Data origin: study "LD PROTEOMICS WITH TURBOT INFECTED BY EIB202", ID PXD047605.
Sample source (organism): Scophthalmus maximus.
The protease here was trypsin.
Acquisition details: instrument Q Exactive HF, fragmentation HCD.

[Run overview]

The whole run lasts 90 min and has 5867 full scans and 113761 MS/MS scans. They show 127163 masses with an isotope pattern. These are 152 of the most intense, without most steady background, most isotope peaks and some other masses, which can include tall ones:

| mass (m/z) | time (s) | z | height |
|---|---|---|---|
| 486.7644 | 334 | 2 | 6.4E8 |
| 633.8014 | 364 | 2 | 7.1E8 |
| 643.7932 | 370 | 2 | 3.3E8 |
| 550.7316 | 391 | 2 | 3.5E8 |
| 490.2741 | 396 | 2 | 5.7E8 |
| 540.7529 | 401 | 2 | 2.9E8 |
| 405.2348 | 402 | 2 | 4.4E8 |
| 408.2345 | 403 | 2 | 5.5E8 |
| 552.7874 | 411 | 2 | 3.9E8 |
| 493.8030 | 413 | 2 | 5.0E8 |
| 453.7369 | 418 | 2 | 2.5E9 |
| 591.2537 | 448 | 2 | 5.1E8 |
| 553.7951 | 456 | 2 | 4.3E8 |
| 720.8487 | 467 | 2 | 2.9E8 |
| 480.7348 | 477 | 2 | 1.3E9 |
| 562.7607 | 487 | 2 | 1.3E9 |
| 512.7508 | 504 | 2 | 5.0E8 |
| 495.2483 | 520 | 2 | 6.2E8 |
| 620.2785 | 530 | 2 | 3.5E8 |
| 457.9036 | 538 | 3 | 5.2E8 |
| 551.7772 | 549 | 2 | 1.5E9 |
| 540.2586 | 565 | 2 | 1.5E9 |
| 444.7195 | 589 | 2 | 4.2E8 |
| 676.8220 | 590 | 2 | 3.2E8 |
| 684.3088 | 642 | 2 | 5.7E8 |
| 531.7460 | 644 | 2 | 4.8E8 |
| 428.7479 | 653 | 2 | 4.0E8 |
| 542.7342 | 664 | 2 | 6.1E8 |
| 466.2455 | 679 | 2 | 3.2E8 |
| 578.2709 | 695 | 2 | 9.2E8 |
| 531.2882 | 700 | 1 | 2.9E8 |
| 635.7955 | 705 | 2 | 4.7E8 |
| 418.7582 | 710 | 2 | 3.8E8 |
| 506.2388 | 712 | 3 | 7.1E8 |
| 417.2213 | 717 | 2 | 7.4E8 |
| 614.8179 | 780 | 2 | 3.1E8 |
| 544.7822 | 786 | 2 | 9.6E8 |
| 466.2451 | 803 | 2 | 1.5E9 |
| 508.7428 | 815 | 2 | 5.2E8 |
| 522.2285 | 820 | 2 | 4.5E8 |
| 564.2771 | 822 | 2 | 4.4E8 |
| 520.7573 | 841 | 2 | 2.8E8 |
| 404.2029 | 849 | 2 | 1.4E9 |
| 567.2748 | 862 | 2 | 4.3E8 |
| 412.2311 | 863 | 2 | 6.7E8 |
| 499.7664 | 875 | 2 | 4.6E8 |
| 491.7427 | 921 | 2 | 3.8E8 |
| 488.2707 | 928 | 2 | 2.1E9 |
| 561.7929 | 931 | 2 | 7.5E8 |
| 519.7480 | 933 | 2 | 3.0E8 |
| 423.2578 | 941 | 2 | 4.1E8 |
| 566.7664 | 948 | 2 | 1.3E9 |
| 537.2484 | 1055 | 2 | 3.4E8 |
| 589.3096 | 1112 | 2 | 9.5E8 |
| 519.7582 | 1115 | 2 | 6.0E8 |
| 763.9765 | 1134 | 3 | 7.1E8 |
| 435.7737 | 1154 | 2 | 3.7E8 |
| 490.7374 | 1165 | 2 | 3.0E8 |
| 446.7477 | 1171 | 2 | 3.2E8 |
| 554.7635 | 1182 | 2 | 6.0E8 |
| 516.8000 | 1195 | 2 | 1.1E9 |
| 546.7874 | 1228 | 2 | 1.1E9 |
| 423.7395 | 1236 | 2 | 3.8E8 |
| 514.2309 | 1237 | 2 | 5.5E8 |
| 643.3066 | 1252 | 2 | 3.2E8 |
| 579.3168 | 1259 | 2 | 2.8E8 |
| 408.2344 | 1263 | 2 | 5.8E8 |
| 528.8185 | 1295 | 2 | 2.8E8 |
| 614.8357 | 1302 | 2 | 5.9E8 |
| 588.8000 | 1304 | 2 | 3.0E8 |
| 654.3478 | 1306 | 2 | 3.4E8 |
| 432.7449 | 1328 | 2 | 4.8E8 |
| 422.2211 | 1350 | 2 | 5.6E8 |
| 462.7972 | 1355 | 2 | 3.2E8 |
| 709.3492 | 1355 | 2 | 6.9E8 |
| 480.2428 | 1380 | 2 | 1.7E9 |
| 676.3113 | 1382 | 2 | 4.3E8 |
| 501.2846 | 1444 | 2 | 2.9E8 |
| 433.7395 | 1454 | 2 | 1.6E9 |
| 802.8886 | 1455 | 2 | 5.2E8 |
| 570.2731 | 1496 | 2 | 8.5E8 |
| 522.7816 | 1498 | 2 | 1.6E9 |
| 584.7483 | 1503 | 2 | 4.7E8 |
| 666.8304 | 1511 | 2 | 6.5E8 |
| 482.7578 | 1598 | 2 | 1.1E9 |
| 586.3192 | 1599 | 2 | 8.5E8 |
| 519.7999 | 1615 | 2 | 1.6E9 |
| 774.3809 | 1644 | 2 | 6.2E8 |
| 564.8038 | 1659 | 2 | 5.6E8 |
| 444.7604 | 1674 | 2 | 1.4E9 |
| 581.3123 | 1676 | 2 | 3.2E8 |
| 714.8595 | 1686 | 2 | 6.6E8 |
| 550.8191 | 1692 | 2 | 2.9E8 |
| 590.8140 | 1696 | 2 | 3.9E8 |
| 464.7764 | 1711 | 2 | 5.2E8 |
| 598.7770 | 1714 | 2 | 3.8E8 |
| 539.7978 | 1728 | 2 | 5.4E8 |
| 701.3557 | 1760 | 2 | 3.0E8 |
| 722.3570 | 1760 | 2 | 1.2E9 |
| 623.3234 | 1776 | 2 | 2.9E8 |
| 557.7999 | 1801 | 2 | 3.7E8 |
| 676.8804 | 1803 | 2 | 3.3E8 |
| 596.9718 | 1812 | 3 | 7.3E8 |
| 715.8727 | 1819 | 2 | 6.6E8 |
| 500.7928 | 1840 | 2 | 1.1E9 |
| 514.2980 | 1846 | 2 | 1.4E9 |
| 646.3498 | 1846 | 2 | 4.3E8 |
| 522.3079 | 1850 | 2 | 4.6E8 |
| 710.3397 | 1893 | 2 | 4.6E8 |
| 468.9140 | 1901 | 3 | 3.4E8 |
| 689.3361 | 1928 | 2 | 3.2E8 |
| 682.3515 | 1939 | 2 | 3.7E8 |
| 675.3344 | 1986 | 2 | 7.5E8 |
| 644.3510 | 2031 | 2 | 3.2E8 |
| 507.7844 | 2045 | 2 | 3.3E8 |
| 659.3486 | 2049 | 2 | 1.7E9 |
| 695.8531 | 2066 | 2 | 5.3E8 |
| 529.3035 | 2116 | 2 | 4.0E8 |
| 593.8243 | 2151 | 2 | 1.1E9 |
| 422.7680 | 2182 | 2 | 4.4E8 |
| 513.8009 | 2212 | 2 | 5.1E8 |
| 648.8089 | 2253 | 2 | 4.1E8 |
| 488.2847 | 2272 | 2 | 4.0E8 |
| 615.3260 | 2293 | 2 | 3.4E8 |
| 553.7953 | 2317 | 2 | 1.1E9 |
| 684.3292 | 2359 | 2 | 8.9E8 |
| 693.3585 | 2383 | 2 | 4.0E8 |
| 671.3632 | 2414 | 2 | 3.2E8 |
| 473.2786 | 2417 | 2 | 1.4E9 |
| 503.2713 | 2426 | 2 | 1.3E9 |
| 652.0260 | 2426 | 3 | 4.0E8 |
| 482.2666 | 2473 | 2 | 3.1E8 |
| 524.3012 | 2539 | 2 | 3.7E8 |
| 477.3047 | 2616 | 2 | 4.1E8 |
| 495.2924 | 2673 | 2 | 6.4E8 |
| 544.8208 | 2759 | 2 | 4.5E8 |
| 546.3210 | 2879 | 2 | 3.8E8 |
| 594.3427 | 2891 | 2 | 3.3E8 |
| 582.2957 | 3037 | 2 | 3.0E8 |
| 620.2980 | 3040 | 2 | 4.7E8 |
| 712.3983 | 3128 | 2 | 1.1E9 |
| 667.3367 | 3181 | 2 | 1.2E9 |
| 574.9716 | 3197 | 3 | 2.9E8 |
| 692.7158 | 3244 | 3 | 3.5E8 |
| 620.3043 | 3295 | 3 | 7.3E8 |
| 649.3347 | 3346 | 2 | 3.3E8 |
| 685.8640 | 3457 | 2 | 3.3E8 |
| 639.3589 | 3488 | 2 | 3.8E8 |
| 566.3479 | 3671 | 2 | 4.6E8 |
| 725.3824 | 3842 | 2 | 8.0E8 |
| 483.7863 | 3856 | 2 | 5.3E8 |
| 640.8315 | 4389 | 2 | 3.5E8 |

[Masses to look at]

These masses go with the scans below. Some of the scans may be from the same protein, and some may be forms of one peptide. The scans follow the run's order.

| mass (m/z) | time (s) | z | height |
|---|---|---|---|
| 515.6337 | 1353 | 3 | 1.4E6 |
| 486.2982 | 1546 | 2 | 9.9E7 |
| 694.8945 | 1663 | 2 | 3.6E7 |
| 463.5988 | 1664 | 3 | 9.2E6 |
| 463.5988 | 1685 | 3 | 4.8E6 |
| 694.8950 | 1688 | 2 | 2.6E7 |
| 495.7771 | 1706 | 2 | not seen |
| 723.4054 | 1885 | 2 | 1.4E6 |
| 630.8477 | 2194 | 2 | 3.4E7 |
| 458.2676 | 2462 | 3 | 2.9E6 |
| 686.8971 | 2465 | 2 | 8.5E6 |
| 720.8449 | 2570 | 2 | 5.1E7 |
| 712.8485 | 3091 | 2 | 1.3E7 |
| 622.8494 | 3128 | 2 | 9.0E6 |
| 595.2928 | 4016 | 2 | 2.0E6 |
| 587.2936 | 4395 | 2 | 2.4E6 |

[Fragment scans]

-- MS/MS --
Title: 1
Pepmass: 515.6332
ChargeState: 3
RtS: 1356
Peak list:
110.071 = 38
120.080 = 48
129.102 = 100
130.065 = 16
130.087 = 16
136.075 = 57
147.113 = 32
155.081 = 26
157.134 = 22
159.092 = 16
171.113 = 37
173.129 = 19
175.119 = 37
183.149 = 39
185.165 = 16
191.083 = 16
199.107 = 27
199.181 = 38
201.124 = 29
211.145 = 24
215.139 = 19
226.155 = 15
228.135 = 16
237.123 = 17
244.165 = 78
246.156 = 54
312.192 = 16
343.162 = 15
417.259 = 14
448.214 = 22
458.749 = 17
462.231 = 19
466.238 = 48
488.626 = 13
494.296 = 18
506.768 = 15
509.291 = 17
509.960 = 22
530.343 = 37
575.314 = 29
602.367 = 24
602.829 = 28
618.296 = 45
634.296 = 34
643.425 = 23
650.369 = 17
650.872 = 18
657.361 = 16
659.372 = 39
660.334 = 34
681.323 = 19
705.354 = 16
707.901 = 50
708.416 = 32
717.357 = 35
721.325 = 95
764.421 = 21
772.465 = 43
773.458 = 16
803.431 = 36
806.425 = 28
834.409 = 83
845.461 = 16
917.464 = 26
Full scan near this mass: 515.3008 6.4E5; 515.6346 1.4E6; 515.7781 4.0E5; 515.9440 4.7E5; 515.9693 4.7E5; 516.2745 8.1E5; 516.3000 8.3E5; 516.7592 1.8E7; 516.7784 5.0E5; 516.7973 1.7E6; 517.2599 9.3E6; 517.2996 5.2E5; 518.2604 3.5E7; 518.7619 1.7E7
Candidate: KVVEM[Oxidation]GLEILNKR (fairly confident)
Source protein: Bactericidal permeability-increasing protein (bpifcl, A0A8D3AWD3)
Ions assigned: 175.119: y1, 417.259: y3, 530.343: y4, 643.425: y5, 772.465: y6, 659.372: y11++, 660.334: b6, 650.369: y11-H2O++, 211.145: b2-NH3, 509.960: prec-NH3+++, 650.872: y11-H2O++ iso1

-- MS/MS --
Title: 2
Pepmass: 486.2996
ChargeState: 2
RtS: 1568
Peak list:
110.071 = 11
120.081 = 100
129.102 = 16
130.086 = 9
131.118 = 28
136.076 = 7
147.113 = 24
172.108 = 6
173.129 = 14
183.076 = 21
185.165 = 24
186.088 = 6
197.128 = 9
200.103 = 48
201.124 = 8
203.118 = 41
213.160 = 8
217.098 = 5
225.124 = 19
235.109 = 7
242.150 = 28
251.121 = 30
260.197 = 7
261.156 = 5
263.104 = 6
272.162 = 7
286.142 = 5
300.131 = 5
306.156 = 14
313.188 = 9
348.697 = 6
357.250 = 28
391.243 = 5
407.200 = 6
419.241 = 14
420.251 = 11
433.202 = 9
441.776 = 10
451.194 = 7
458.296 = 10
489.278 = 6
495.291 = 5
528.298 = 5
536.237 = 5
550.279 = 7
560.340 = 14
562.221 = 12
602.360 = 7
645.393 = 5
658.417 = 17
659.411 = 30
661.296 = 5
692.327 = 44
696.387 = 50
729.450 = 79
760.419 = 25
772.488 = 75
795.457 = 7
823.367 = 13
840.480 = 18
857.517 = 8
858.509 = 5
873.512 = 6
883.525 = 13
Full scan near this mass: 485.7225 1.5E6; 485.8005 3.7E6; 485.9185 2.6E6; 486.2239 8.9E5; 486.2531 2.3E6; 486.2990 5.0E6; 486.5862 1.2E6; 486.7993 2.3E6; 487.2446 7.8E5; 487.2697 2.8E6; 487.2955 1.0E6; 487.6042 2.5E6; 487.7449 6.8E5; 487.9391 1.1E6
Candidate: AQLVNSVLK (confident)
Source protein: Bactericidal permeability-increasing protein (bpifcl, A0A8D3AWD3)
Ions assigned: 147.113: y1, 260.197: y2, 560.340: y5, 659.411: y6, 772.488: y7, 200.103: b2, 313.188: b3, 129.102: y1-H2O, 130.086: y1-NH3, 272.162: y5-NH3++, 883.525: y8-NH3, 441.776: y8-H2O++, 183.076: b2-NH3, 172.108: a2
Apparently also in the isolation window: FDGGGQVVPAHIMK (3+, m/z 485.92): 263.104: b2, 528.298: y4, 661.296: b7, 696.387: y6, 795.457: y7

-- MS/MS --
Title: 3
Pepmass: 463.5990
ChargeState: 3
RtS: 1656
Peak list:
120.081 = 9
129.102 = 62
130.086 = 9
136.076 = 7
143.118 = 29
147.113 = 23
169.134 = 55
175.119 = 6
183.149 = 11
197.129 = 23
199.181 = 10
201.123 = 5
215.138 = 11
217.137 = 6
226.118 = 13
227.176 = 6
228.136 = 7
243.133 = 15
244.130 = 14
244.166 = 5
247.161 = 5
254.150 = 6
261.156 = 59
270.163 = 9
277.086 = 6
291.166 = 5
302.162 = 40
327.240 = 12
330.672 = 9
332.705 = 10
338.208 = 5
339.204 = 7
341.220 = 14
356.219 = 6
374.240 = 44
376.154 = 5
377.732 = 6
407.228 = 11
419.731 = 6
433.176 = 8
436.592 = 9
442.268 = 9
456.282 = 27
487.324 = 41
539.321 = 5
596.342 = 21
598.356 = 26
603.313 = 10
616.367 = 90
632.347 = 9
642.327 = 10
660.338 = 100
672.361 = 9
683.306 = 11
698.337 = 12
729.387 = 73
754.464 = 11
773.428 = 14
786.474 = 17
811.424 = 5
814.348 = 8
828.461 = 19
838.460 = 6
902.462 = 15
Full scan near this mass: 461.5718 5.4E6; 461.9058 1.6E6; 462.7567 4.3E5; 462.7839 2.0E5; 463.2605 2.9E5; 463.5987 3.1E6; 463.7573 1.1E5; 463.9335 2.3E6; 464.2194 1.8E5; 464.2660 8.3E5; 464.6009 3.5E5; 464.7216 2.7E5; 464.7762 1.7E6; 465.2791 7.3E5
Against scan 1, this peptide measures about 156.10 Da lighter. The peaks in common include that scan's b6. Shifted by that mass: that scan's y3 to 261.156 (y2 here), y4 to 374.240 (y3 here), y5 to 487.324 (y4 here), y6 to 616.367 (y5 here).
Candidate: KVVEM[Oxidation]GLEILNK (confident)
Source protein: Bactericidal permeability-increasing protein (bpifcl, A0A8D3AWD3)
Ions assigned: 147.113: y1, 261.156: y2, 374.240: y3, 487.324: y4, 244.166: y4++, 616.367: y5, 786.474: y7, 327.240: b3, 456.282: b4, 603.313: b5, 302.162: b5++, 660.338: b6, 330.672: b6++, 773.428: b7, 902.462: b8, 129.102: y1-H2O, 130.086: y1-NH3, 244.130: y2-NH3, 598.356: y5-H2O, 539.321: b5-CH4SO, 596.342: b6-CH4SO, 642.327: b6-H2O, 632.347: a6, 442.268: prec-CH4SO+++, 199.181: internal IL-CO, 215.138: internal LE-CO, 227.176: internal IL, 228.136: internal LN, 243.133: internal LE, 277.086: internal EM[Oxidation], 338.208: internal LEI-H2O, 341.220: internal ILN, 356.219: internal LEI, 376.154: internal VEM[Oxidation], 433.176: internal VEM[Oxidation]G

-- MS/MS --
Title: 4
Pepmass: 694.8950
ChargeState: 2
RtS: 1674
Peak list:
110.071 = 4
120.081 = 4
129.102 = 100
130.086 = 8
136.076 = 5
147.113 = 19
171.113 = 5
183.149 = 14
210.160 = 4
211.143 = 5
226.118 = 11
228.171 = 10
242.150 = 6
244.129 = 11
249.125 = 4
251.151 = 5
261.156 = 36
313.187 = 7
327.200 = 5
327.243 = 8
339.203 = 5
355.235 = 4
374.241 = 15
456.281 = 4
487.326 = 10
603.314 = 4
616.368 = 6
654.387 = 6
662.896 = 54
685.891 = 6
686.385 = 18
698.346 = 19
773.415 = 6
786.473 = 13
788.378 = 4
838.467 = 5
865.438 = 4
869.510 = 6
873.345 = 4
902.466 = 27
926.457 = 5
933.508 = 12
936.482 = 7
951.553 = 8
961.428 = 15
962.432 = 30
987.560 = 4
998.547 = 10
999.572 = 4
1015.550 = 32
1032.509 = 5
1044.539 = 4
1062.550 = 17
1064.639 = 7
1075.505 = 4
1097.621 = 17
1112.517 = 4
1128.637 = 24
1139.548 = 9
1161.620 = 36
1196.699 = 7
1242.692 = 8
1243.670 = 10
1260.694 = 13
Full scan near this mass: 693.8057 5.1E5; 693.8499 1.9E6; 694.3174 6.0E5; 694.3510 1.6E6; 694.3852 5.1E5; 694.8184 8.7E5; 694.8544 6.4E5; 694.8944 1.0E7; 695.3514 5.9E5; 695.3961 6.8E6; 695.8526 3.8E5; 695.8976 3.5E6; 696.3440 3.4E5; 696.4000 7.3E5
Same neutral mass as scan 3, in a different charge state and at about the same time. Recurring here: that scan's b5, b8, y1, y2, y3, y4, y5 and y7.
Candidate: KVVEM[Oxidation]GLEILNK (confident)
Source protein: Bactericidal permeability-increasing protein (bpifcl, A0A8D3AWD3)
Ions assigned: 147.113: y1, 261.156: y2, 374.241: y3, 487.326: y4, 616.368: y5, 786.473: y7, 933.508: y8, 1062.550: y9, 1161.620: y10, 1260.694: y11, 228.171: b2, 327.243: b3, 456.281: b4, 603.314: b5, 902.466: b8, 1015.550: b9, 1128.637: b10, 129.102: y1-H2O, 130.086: y1-NH3, 244.129: y2-NH3, 869.510: y8-CH4SO, 998.547: y9-CH4SO, 1044.539: y9-H2O, 1097.621: y10-CH4SO, 1243.670: y11-NH3, 210.160: b2-H2O, 211.143: b2-NH3, 838.467: b8-CH4SO, 951.553: b9-CH4SO, 1064.639: b10-CH4SO, 987.560: a9, 662.896: prec-CH4SO++, 685.891: prec-H2O++, 686.385: prec-NH3++, 171.113: internal GL

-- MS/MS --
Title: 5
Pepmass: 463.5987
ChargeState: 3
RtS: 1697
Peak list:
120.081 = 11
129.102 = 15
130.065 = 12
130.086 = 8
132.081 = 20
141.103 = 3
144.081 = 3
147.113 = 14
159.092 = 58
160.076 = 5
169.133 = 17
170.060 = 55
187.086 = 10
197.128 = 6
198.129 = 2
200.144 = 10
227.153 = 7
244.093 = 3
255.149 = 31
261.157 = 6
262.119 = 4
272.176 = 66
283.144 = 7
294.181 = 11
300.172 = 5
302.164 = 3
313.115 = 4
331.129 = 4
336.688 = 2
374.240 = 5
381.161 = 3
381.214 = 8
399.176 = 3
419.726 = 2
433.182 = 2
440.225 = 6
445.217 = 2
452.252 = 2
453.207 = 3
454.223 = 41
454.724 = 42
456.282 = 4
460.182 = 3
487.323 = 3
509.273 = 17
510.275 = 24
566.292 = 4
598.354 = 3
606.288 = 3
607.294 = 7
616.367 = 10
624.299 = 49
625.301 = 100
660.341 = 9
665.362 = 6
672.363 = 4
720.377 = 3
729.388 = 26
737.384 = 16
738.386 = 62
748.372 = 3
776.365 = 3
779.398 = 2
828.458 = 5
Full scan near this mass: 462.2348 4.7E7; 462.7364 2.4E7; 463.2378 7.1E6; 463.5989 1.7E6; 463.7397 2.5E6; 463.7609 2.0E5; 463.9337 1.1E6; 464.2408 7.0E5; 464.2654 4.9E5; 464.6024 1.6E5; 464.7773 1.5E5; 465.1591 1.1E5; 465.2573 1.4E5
The same precursor as scan 3. Shared peaks include that scan's b4, b5++, b6, y1, y2, y3, y4 and y5.
Candidate: KVVEM[Oxidation]GLEILNK (fairly confident)
Source protein: Bactericidal permeability-increasing protein (bpifcl, A0A8D3AWD3)
Ions assigned: 147.113: y1, 261.157: y2, 374.240: y3, 487.323: y4, 616.367: y5, 456.282: b4, 302.164: b5++, 660.341: b6, 129.102: y1-H2O, 130.086: y1-NH3, 598.354: y5-H2O, 300.172: y5-NH3++

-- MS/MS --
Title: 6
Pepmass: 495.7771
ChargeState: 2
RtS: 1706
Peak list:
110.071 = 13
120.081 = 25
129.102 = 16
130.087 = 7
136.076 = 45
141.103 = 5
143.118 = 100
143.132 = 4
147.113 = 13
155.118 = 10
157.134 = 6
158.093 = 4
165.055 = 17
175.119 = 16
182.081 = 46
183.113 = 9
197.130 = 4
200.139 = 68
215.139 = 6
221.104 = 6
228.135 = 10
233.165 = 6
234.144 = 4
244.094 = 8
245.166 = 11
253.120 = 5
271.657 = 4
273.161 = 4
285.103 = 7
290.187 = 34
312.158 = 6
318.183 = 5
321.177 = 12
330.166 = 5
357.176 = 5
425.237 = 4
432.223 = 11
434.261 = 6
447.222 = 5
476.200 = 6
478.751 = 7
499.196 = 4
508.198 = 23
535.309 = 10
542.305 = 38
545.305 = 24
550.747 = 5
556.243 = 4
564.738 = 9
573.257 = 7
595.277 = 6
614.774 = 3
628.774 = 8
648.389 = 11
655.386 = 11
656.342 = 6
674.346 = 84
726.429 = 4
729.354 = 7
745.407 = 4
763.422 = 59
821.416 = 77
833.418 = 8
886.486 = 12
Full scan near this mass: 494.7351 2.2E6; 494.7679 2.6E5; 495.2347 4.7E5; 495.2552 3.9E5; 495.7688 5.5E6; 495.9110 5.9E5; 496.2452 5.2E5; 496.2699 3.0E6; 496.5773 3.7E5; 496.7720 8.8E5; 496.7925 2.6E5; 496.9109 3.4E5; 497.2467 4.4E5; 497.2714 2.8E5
Candidate: NIDLTLSSK (confident)
Source protein: Bactericidal permeability-increasing protein (bpifcl, A0A8D3AWD3)
Ions assigned: 147.113: y1, 234.144: y2, 321.177: y3, 434.261: y4, 535.309: y5, 648.389: y6, 763.422: y7, 228.135: b2, 129.102: y1-H2O, 130.087: y1-NH3, 745.407: y7-H2O, 200.139: a2, 312.158: internal DLT-H2O, 330.166: internal DLT

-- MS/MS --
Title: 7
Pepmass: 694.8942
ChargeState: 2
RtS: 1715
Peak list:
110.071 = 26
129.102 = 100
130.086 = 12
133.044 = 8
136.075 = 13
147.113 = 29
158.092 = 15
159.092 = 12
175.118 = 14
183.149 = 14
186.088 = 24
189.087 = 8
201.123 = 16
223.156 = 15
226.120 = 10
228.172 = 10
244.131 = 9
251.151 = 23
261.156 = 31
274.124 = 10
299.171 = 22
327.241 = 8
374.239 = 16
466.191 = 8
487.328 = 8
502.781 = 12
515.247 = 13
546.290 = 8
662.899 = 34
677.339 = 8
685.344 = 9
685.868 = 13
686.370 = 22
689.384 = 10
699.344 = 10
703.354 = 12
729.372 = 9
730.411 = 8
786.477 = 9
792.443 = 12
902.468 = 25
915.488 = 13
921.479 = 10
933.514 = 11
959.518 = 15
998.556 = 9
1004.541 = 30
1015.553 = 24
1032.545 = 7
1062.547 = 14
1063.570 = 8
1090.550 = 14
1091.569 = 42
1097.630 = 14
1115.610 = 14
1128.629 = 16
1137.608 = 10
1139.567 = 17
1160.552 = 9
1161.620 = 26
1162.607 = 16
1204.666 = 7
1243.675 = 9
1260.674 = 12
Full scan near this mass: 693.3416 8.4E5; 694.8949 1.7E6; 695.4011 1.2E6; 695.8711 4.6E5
The same neutral mass as scan 5, in a different charge state and at about the same time. Shared peaks include scan 5's y1, y2, y3 and y4.
Candidate: KVVEM[Oxidation]GLEILNK (confident)
Source protein: Bactericidal permeability-increasing protein (bpifcl, A0A8D3AWD3)
Ions assigned: 147.113: y1, 261.156: y2, 374.239: y3, 487.328: y4, 786.477: y7, 933.514: y8, 1062.547: y9, 1161.620: y10, 1260.674: y11, 228.172: b2, 327.241: b3, 902.468: b8, 1015.553: b9, 1128.629: b10, 129.102: y1-H2O, 130.086: y1-NH3, 244.131: y2-NH3, 915.488: y8-H2O, 998.556: y9-CH4SO, 1097.630: y10-CH4SO, 1243.675: y11-NH3, 662.899: prec-CH4SO++, 686.370: prec-NH3++

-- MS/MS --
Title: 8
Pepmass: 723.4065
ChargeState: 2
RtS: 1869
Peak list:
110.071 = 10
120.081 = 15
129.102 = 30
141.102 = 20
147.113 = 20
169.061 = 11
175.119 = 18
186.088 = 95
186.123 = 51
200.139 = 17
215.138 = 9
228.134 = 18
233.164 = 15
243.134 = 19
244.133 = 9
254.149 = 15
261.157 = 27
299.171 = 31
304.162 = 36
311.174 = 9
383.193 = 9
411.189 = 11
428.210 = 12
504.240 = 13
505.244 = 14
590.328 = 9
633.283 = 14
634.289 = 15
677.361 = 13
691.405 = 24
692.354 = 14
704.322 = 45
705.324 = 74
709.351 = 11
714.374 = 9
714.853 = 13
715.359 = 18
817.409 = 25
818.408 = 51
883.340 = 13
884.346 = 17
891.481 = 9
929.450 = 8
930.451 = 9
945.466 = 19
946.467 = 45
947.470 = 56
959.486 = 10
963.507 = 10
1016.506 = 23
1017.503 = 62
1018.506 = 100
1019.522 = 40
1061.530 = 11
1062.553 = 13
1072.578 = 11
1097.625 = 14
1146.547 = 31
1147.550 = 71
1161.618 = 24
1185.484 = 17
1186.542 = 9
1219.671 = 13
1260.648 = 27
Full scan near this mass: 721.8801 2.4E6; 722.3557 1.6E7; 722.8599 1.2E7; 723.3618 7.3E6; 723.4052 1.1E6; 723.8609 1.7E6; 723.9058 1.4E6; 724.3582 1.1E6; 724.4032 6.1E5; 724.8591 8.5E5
Candidate: K[Carbamidomethyl]VVEM[Oxidation]GLEILNK (doubtful)
Source protein: Bactericidal permeability-increasing protein (bpifcl, A0A8D3AWD3), if the peptide is right
Ions assigned: 147.113: y1, 261.157: y2, 1062.553: y9, 1161.618: y10, 959.486: b8, 1072.578: b9, 129.102: y1-H2O, 244.133: y2-NH3, 1097.625: y10-CH4SO, 691.405: prec-CH4SO++

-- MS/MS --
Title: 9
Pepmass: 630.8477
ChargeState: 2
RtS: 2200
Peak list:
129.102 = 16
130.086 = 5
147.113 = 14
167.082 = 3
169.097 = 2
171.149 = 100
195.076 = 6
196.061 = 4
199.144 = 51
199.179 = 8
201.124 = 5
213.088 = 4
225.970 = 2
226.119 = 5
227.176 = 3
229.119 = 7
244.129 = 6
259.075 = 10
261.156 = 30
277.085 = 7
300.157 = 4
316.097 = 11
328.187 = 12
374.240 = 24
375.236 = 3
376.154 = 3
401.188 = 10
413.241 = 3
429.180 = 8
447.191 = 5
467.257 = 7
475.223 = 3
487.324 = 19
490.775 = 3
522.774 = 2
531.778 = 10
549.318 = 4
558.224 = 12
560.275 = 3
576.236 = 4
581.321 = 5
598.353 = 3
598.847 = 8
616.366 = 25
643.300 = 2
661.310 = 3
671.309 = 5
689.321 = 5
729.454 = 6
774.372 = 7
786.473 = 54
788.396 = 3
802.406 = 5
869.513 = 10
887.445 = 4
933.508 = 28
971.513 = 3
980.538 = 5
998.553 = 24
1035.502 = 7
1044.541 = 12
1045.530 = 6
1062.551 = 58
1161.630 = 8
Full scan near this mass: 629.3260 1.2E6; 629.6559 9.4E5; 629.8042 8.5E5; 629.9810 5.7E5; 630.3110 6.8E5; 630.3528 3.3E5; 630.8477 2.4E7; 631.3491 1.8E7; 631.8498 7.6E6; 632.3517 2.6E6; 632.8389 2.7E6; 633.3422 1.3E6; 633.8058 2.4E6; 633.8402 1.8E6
Compared with scan 7, the neutral mass is about 128.09 Da lighter. Shared peaks include scan 7's y1, y2, y3, y4, y7, y8, y9 and y10. Shifted by that mass: that scan's b3 to 199.144 (b2 here), b8 to 774.372 (b7 here).
Candidate: VVEM[Oxidation]GLEILNK (confident)
Source protein: Bactericidal permeability-increasing protein (bpifcl, A0A8D3AWD3)
Ions assigned: 147.113: y1, 261.156: y2, 374.240: y3, 487.324: y4, 616.366: y5, 729.454: y6, 786.473: y7, 933.508: y8, 467.257: y8++, 1062.551: y9, 531.778: y9++, 1161.630: y10, 199.144: b2, 328.187: b3, 475.223: b4, 774.372: b7, 129.102: y1-H2O, 130.086: y1-NH3, 244.129: y2-NH3, 598.353: y5-H2O, 869.513: y8-CH4SO, 998.553: y9-CH4SO, 1044.541: y9-H2O, 1045.530: y9-NH3, 522.774: y9-H2O++, 171.149: a2, 598.847: prec-CH4SO++, 199.179: internal IL-CO, 201.124: internal VE-CO, 227.176: internal IL, 229.119: internal VE, 259.075: internal EM[Oxidation]-H2O, 277.085: internal EM[Oxidation], 300.157: internal GLE, 376.154: internal VEM[Oxidation], 413.241: internal GLEI, 447.191: internal EM[Oxidation]GL

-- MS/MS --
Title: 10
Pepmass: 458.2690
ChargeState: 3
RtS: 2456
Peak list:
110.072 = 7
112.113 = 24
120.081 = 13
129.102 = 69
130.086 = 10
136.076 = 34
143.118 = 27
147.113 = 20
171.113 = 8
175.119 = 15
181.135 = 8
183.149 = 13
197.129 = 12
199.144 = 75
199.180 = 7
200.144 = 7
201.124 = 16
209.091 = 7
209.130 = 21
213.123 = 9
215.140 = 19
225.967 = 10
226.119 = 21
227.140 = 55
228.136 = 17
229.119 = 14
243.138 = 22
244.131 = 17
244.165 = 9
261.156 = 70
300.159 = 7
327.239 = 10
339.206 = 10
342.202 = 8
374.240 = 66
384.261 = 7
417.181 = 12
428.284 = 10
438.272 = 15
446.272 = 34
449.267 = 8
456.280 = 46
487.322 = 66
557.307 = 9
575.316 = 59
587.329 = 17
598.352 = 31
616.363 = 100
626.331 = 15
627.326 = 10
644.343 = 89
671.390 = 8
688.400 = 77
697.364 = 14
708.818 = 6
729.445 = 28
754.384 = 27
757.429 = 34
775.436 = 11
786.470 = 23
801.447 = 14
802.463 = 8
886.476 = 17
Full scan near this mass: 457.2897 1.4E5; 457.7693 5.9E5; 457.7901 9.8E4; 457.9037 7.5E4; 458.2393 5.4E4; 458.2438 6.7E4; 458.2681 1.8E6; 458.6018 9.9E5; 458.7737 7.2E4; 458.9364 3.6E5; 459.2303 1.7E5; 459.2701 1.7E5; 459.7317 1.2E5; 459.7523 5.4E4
Against scan 7, the neutral mass is about 15.99 Da lighter. The peaks in common include that scan's b3, y1, y2, y3, y4 and y7. Moved by the same mass: scan 7's b8 to 886.476.
Candidate: KVVEMGLEILNK (confident)
Source protein: Bactericidal permeability-increasing protein (bpifcl, A0A8D3AWD3)
Ions assigned: 147.113: y1, 261.156: y2, 374.240: y3, 487.322: y4, 244.165: y4++, 616.363: y5, 729.445: y6, 786.470: y7, 327.239: b3, 456.280: b4, 587.329: b5, 644.343: b6, 757.429: b7, 886.476: b8, 129.102: y1-H2O, 130.086: y1-NH3, 244.131: y2-NH3, 598.352: y5-H2O, 438.272: b4-H2O, 626.331: b6-H2O, 627.326: b6-NH3, 428.284: a4, 143.118: internal GL-CO, 171.113: internal GL, 199.144: internal VV, 201.124: internal VE-CO, 228.136: internal LN, 229.119: internal VE, 417.181: internal VEMG

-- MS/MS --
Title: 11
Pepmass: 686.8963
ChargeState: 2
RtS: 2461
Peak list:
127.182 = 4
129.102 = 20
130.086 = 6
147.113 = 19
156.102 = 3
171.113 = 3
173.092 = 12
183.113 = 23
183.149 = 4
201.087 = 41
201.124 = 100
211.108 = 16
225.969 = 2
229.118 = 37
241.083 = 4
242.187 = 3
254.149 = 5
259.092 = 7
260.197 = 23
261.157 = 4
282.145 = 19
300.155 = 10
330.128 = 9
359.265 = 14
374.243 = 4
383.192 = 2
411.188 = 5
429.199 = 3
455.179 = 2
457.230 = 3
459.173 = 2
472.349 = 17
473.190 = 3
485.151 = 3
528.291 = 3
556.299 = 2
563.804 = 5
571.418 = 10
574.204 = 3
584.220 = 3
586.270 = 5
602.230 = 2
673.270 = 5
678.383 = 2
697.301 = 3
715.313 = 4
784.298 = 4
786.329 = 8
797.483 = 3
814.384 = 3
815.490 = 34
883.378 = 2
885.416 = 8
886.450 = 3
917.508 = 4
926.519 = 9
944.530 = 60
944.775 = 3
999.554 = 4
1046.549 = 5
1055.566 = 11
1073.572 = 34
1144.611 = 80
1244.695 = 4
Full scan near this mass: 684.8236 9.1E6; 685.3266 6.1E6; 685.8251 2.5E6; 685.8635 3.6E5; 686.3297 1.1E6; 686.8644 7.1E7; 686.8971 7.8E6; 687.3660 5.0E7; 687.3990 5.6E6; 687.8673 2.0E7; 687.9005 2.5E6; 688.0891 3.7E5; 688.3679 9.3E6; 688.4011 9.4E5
Same neutral mass as scan 10, at another charge and at about the same time. Shared peaks include scan 10's y1, y2 and y3.
Candidate: KVVEMGLEILNK (fairly confident)
Source protein: Bactericidal permeability-increasing protein (bpifcl, A0A8D3AWD3)
Ions assigned: 147.113: y1, 261.157: y2, 374.243: y3, 917.508: y8, 1046.549: y9, 1244.695: y11, 999.554: b9, 129.102: y1-H2O, 130.086: y1-NH3, 678.383: prec-NH3++

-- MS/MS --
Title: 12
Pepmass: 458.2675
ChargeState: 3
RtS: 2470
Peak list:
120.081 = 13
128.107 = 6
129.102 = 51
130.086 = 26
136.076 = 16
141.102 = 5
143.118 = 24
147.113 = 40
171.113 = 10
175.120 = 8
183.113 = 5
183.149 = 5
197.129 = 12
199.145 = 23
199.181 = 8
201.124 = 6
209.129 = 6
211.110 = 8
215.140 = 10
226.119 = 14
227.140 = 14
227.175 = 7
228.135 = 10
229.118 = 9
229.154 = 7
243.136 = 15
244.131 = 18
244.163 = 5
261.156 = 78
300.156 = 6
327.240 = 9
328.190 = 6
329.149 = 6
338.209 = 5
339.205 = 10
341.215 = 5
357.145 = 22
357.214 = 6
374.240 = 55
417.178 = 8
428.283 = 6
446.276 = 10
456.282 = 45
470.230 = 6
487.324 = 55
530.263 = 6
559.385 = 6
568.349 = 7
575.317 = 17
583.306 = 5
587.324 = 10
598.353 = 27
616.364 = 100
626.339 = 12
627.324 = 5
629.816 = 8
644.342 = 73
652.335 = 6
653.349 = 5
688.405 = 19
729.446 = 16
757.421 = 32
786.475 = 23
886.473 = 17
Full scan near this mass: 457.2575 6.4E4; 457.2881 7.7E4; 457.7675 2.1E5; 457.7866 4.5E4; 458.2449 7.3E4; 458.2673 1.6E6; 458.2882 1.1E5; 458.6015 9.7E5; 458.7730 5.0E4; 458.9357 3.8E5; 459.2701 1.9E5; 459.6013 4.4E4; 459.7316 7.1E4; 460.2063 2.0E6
Same neutral mass as scan 11, in a different charge state and at about the same time. Recurring here: that scan's y1, y2 and y3.
Candidate: KVVEMGLEILNK (confident)
Source protein: Bactericidal permeability-increasing protein (bpifcl, A0A8D3AWD3)
Ions assigned: 147.113: y1, 261.156: y2, 374.240: y3, 487.324: y4, 244.163: y4++, 616.364: y5, 729.446: y6, 786.475: y7, 327.240: b3, 456.282: b4, 587.324: b5, 644.342: b6, 757.421: b7, 886.473: b8, 129.102: y1-H2O, 130.086: y1-NH3, 244.131: y2-NH3, 357.214: y3-NH3, 598.353: y5-H2O, 626.339: b6-H2O, 627.324: b6-NH3, 428.283: a4, 143.118: internal GL-CO, 171.113: internal GL, 199.145: internal VV, 199.181: internal IL-CO, 201.124: internal VE-CO, 211.110: internal VE-H2O, 215.140: internal LE-CO, 227.175: internal IL, 228.135: internal LN, 229.118: internal VE, 243.136: internal LE, 300.156: internal GLE, 417.178: internal VEMG

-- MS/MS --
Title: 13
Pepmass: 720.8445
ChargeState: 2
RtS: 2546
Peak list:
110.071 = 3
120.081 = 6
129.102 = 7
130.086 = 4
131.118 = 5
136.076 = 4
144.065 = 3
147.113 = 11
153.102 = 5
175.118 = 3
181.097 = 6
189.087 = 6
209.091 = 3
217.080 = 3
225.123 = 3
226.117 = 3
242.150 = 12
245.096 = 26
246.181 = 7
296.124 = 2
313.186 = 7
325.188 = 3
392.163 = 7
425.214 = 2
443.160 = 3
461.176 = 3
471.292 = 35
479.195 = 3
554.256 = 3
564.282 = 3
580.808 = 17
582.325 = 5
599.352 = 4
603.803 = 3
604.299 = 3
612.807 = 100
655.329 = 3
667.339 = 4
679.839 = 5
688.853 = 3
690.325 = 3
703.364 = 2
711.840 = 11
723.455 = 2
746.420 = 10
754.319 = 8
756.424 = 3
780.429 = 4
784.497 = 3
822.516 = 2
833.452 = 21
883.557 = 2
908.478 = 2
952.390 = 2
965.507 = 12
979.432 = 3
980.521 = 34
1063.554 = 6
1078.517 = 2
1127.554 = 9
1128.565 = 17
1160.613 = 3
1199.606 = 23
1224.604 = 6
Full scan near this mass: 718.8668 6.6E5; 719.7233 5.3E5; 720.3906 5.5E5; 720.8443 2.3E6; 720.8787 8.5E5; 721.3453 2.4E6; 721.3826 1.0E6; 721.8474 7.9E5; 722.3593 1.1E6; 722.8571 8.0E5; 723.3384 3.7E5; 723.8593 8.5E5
Candidate: DTPM[Oxidation]FSFQPGAVK (confident)
Source protein: Bactericidal permeability-increasing protein (bpifcl, A0A8D3AWD3)
Ions assigned: 147.113: y1, 246.181: y2, 471.292: y5, 599.352: y6, 746.420: y7, 833.452: y8, 980.521: y9, 1127.554: y10, 564.282: y10++, 1224.604: y11, 612.807: y11++, 217.080: b2, 129.102: y1-H2O, 130.086: y1-NH3, 582.325: y6-NH3, 1063.554: y10-CH4SO, 1160.613: y11-CH4SO, 580.808: y11-CH4SO++, 603.803: y11-H2O++, 604.299: y11-NH3++, 296.124: b3-H2O, 443.160: b4-H2O, 952.390: b8-H2O, 189.087: a2, 711.840: prec-H2O++, 226.117: internal QP, 245.096: internal PM[Oxidation], 325.188: internal PGAV, 392.163: internal PM[Oxidation]F, 479.195: internal PM[Oxidation]FS, 754.319: internal PM[Oxidation]FSFQ, 120.081: imm. F
Apparently also in the isolation window: IQAYGQLLESYR (2+, m/z 720.88): 175.118: y1, 242.150: b2, 313.186: b3, 425.214: y3, 554.256: y4, 667.339: y5, 780.429: y6, 908.478: y7, 965.507: y8, 1128.565: y9, 1199.606: y10

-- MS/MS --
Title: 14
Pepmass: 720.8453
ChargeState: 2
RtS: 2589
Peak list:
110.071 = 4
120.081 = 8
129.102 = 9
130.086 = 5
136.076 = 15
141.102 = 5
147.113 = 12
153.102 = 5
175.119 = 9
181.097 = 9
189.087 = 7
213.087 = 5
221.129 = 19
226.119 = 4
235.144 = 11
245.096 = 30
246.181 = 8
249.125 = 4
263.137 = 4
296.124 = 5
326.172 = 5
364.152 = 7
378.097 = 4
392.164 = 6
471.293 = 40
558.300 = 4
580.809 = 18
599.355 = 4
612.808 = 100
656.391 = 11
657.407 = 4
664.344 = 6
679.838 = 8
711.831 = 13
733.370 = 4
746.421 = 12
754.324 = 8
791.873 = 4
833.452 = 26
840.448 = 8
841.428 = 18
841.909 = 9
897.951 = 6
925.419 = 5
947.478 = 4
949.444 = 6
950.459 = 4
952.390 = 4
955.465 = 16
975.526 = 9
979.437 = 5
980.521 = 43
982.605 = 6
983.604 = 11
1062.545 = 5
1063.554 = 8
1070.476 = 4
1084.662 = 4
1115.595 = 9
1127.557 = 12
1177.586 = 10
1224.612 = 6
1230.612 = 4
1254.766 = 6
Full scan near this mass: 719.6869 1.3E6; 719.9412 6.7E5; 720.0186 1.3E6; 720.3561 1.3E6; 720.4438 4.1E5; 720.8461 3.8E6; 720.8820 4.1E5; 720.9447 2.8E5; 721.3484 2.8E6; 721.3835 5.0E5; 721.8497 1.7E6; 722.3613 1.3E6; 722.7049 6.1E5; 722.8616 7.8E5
Same precursor as scan 13. Shared peaks include that scan's y5, y6, y7, y8, y9, y10, y11 and y11++.
Candidate: DTPM[Oxidation]FSFQPGAVK (confident)
Source protein: Bactericidal permeability-increasing protein (bpifcl, A0A8D3AWD3)
Ions assigned: 147.113: y1, 246.181: y2, 471.293: y5, 599.355: y6, 746.421: y7, 833.452: y8, 980.521: y9, 1127.557: y10, 1224.612: y11, 612.808: y11++, 129.102: y1-H2O, 130.086: y1-NH3, 1063.554: y10-CH4SO, 580.809: y11-CH4SO++, 296.124: b3-H2O, 952.390: b8-H2O, 189.087: a2, 226.119: internal QP, 245.096: internal PM[Oxidation], 392.164: internal PM[Oxidation]F, 754.324: internal PM[Oxidation]FSFQ, 120.081: imm. F

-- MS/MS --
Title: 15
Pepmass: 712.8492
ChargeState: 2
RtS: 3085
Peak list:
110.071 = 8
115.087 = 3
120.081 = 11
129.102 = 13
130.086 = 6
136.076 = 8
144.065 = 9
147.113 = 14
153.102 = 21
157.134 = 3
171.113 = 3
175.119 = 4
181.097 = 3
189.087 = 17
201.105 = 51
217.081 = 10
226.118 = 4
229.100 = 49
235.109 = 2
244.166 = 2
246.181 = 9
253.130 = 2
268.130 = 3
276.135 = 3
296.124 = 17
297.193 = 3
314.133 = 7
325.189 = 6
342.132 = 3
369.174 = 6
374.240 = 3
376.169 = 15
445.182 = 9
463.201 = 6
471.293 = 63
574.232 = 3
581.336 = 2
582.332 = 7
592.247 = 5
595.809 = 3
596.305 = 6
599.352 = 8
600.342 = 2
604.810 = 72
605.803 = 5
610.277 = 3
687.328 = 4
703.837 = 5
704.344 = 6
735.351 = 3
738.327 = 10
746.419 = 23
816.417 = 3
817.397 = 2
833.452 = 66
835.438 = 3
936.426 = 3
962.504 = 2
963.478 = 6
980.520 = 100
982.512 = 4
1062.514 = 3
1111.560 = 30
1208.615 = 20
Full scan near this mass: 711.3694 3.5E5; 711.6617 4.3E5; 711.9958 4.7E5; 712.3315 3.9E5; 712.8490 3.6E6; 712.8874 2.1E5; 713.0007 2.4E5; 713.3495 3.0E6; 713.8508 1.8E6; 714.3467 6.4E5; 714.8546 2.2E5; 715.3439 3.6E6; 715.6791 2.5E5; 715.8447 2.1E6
Relative to scan 13, the neutral mass is about 15.99 Da lighter. The peaks in common include that scan's b2, y1, y2, y5, y6, y7, y8 and y9. Moved by the same mass, divided by the ion's charge: that scan's y10 to 1111.560, y11 to 1208.615, y11++ to 604.810.
Candidate: DTPMFSFQPGAVK (confident)
Source protein: Bactericidal permeability-increasing protein (bpifcl, A0A8D3AWD3)
Ions assigned: 147.113: y1, 246.181: y2, 374.240: y4, 471.293: y5, 599.352: y6, 746.419: y7, 833.452: y8, 980.520: y9, 1111.560: y10, 1208.615: y11, 604.810: y11++, 217.081: b2, 314.133: b3, 592.247: b5, 129.102: y1-H2O, 130.086: y1-NH3, 962.504: y9-H2O, 595.809: y11-H2O++, 296.124: b3-H2O, 574.232: b5-H2O, 189.087: a2, 703.837: prec-H2O++, 171.113: internal AV, 201.105: internal PM-CO, 226.118: internal QP, 229.100: internal PM, 235.109: internal FS, 276.135: internal FQ, 325.189: internal PGAV, 376.169: internal PMF, 463.201: internal PMFS, 738.327: internal PMFSFQ, 120.081: imm. F, 704.344: prec-H2O++ iso1

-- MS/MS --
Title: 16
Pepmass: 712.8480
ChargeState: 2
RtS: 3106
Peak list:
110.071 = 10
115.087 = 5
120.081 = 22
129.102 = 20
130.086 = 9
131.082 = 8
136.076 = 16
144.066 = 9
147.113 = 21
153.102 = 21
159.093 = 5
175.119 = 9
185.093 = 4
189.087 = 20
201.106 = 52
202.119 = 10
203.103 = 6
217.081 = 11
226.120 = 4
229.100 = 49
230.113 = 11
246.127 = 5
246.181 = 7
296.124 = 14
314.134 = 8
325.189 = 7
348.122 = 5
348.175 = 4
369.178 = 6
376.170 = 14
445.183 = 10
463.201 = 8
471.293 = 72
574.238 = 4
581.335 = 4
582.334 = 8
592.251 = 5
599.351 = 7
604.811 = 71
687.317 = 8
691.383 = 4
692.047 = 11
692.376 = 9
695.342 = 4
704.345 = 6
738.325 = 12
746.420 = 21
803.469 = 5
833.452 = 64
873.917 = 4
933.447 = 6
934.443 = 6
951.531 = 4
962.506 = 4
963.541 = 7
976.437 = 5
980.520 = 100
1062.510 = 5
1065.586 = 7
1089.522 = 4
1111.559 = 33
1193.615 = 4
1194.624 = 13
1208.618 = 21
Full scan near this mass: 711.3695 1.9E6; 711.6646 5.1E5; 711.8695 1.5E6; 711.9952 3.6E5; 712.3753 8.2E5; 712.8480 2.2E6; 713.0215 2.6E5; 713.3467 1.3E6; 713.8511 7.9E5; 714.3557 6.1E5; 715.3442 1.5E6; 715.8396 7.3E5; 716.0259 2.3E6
The same precursor as scan 15 and at about the same time. Shared peaks include that scan's y5, y6, y7, y8, y9, y10, y11 and y11++.
Candidate: DTPMFSFQPGAVK (confident)
Source protein: Bactericidal permeability-increasing protein (bpifcl, A0A8D3AWD3)
Ions assigned: 147.113: y1, 246.181: y2, 471.293: y5, 599.351: y6, 746.420: y7, 833.452: y8, 980.520: y9, 1111.559: y10, 1208.618: y11, 604.811: y11++, 217.081: b2, 314.134: b3, 129.102: y1-H2O, 130.086: y1-NH3, 962.506: y9-H2O, 296.124: b3-H2O, 574.238: b5-H2O, 189.087: a2, 201.106: internal PM-CO, 226.120: internal QP, 229.100: internal PM, 325.189: internal PGAV, 376.170: internal PMF, 463.201: internal PMFS, 738.325: internal PMFSFQ, 120.081: imm. F

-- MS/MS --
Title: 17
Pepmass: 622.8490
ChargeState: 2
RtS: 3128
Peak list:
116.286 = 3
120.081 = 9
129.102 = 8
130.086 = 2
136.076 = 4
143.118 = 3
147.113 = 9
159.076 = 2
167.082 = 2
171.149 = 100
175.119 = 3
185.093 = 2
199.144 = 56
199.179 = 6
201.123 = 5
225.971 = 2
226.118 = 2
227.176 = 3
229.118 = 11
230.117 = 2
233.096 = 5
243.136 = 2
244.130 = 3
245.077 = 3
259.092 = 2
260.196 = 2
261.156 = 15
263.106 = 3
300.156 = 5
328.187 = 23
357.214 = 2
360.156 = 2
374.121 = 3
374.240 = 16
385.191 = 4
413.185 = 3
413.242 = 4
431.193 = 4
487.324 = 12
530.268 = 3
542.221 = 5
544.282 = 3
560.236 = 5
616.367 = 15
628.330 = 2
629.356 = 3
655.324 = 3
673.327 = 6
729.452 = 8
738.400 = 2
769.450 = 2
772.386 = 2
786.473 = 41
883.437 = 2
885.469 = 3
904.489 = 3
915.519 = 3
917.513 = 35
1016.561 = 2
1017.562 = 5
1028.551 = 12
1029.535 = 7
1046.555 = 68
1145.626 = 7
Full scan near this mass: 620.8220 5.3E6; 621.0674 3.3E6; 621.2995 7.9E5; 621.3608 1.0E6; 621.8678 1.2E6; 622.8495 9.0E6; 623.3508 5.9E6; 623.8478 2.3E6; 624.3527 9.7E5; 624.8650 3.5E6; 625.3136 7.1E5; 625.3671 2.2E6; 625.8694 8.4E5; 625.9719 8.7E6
Against scan 9, this peptide measures about 16.00 Da lighter. The peaks in common include that scan's b3, y1, y2, y3, y4, y5, y6 and y7. Moved by the same mass: that scan's y8 to 917.513, y9 to 1046.555, y10 to 1145.626.
Candidate: VVEMGLEILNK (confident)
Source protein: Bactericidal permeability-increasing protein (bpifcl, A0A8D3AWD3)
Ions assigned: 147.113: y1, 261.156: y2, 374.240: y3, 487.324: y4, 616.367: y5, 729.452: y6, 786.473: y7, 917.513: y8, 1046.555: y9, 1145.626: y10, 199.144: b2, 328.187: b3, 129.102: y1-H2O, 130.086: y1-NH3, 244.130: y2-NH3, 357.214: y3-NH3, 769.450: y7-NH3, 1028.551: y9-H2O, 1029.535: y9-NH3, 171.149: a2, 199.179: internal IL-CO, 201.123: internal VE-CO, 227.176: internal IL, 229.118: internal VE, 243.136: internal LE, 300.156: internal GLE, 360.156: internal VEM, 413.242: internal GLEI

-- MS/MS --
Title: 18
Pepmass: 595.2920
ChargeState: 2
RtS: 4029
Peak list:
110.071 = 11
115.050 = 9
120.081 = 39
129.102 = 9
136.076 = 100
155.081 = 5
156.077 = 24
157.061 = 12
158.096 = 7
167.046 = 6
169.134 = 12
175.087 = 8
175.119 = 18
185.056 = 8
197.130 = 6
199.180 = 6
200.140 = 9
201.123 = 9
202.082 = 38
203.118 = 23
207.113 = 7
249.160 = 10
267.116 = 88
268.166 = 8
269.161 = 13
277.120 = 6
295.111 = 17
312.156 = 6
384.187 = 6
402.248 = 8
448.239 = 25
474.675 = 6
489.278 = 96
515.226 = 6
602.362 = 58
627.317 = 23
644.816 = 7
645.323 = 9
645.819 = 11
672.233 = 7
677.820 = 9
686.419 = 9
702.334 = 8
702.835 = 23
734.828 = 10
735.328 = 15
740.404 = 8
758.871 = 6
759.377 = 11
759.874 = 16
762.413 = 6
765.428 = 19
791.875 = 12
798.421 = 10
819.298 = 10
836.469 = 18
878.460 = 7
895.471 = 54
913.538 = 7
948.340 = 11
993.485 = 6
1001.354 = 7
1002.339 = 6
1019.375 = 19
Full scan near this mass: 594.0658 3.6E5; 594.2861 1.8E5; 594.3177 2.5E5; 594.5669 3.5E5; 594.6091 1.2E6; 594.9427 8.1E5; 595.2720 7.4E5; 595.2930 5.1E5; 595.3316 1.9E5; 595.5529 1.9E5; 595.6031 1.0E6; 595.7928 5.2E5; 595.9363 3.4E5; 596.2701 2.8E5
Candidate: M[Oxidation]FPGLLMDLH (confident)
Source protein: Bactericidal permeability-increasing protein (bpifcl, A0A8D3AWD3)
Ions assigned: 156.077: y1, 269.161: y2, 384.187: y3, 515.226: y4, 798.421: y7, 895.471: y8, 448.239: y8++, 295.111: b2, 267.116: a2, 268.166: internal PGL, 627.317: internal PGLLMD, 110.071: imm. H, 120.081: imm. F

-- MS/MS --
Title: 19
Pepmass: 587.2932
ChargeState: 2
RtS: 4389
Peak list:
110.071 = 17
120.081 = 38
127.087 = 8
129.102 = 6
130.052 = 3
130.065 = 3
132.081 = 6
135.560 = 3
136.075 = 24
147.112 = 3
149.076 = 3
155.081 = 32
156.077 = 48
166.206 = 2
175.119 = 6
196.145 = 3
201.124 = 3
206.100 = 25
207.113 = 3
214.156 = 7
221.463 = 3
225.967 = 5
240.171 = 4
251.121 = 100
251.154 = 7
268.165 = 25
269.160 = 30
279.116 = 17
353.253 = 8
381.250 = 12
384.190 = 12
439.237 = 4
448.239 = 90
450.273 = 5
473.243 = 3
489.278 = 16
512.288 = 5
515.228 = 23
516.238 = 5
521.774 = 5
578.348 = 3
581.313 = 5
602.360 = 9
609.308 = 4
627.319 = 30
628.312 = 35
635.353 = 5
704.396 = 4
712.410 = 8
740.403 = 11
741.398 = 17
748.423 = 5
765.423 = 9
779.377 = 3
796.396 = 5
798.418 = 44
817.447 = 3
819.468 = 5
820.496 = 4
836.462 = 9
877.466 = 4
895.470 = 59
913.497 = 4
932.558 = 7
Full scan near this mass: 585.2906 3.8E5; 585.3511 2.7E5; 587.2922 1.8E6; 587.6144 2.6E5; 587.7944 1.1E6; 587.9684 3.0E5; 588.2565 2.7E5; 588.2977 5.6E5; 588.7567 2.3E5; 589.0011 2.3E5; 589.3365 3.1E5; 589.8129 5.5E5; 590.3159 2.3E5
Relative to scan 18, this peptide measures about 16.00 Da lighter. The peaks in common include scan 18's y1, y2, y3, y4, y7, y8 and y8++. Moved by the same mass: scan 18's b2 to 279.116.
Candidate: MFPGLLMDLH (confident)
Source protein: Bactericidal permeability-increasing protein (bpifcl, A0A8D3AWD3)
Ions assigned: 156.077: y1, 269.160: y2, 384.190: y3, 515.228: y4, 628.312: y5, 741.398: y6, 798.418: y7, 895.470: y8, 448.239: y8++, 521.774: y9++, 279.116: b2, 877.466: y8-H2O, 439.237: y8-H2O++, 251.121: a2, 127.087: internal PG-CO, 155.081: internal PG, 268.165: internal PGL, 381.250: internal PGLL, 473.243: internal LLMD, 512.288: internal PGLLM, 627.319: internal PGLLMD, 110.071: imm. H, 120.081: imm. F

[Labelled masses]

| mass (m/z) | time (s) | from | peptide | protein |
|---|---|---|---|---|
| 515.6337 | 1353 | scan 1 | KVVEM[Oxidation]GLEILNKR | bpifcl |
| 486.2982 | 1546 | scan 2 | AQLVNSVLK | bpifcl |
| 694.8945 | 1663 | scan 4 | KVVEM[Oxidation]GLEILNK | bpifcl |
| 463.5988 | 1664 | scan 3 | KVVEM[Oxidation]GLEILNK | bpifcl |
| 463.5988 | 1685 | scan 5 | KVVEM[Oxidation]GLEILNK | bpifcl |
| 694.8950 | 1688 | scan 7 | KVVEM[Oxidation]GLEILNK | bpifcl |
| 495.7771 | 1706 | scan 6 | NIDLTLSSK | bpifcl |
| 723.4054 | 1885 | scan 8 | K[Carbamidomethyl]VVEM[Oxidation]GLEILNK (only a guess) | bpifcl, if the peptide is right |
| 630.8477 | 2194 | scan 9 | VVEM[Oxidation]GLEILNK | bpifcl |
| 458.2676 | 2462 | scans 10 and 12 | KVVEMGLEILNK | bpifcl |
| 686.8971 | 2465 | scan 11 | KVVEMGLEILNK | bpifcl |
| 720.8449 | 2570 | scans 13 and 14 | DTPM[Oxidation]FSFQPGAVK | bpifcl |
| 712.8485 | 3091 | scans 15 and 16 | DTPMFSFQPGAVK | bpifcl |
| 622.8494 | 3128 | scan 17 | VVEMGLEILNK | bpifcl |
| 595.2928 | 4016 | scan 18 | M[Oxidation]FPGLLMDLH | bpifcl |
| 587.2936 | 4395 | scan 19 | MFPGLLMDLH | bpifcl |

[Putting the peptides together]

- Scans 1, 2, 3, 4, 5, 6, 7, 9, 10, 11, 12, 13, 14, 15, 16, 17, 18 and 19: 7 peptides of Bactericidal permeability-increasing protein (bpifcl, A0A8D3AWD3). These scans cover residues 357-366, 371-383, 408-416, 456-468 and 481-489 of its 514 residues. Scan 8 may belong here too.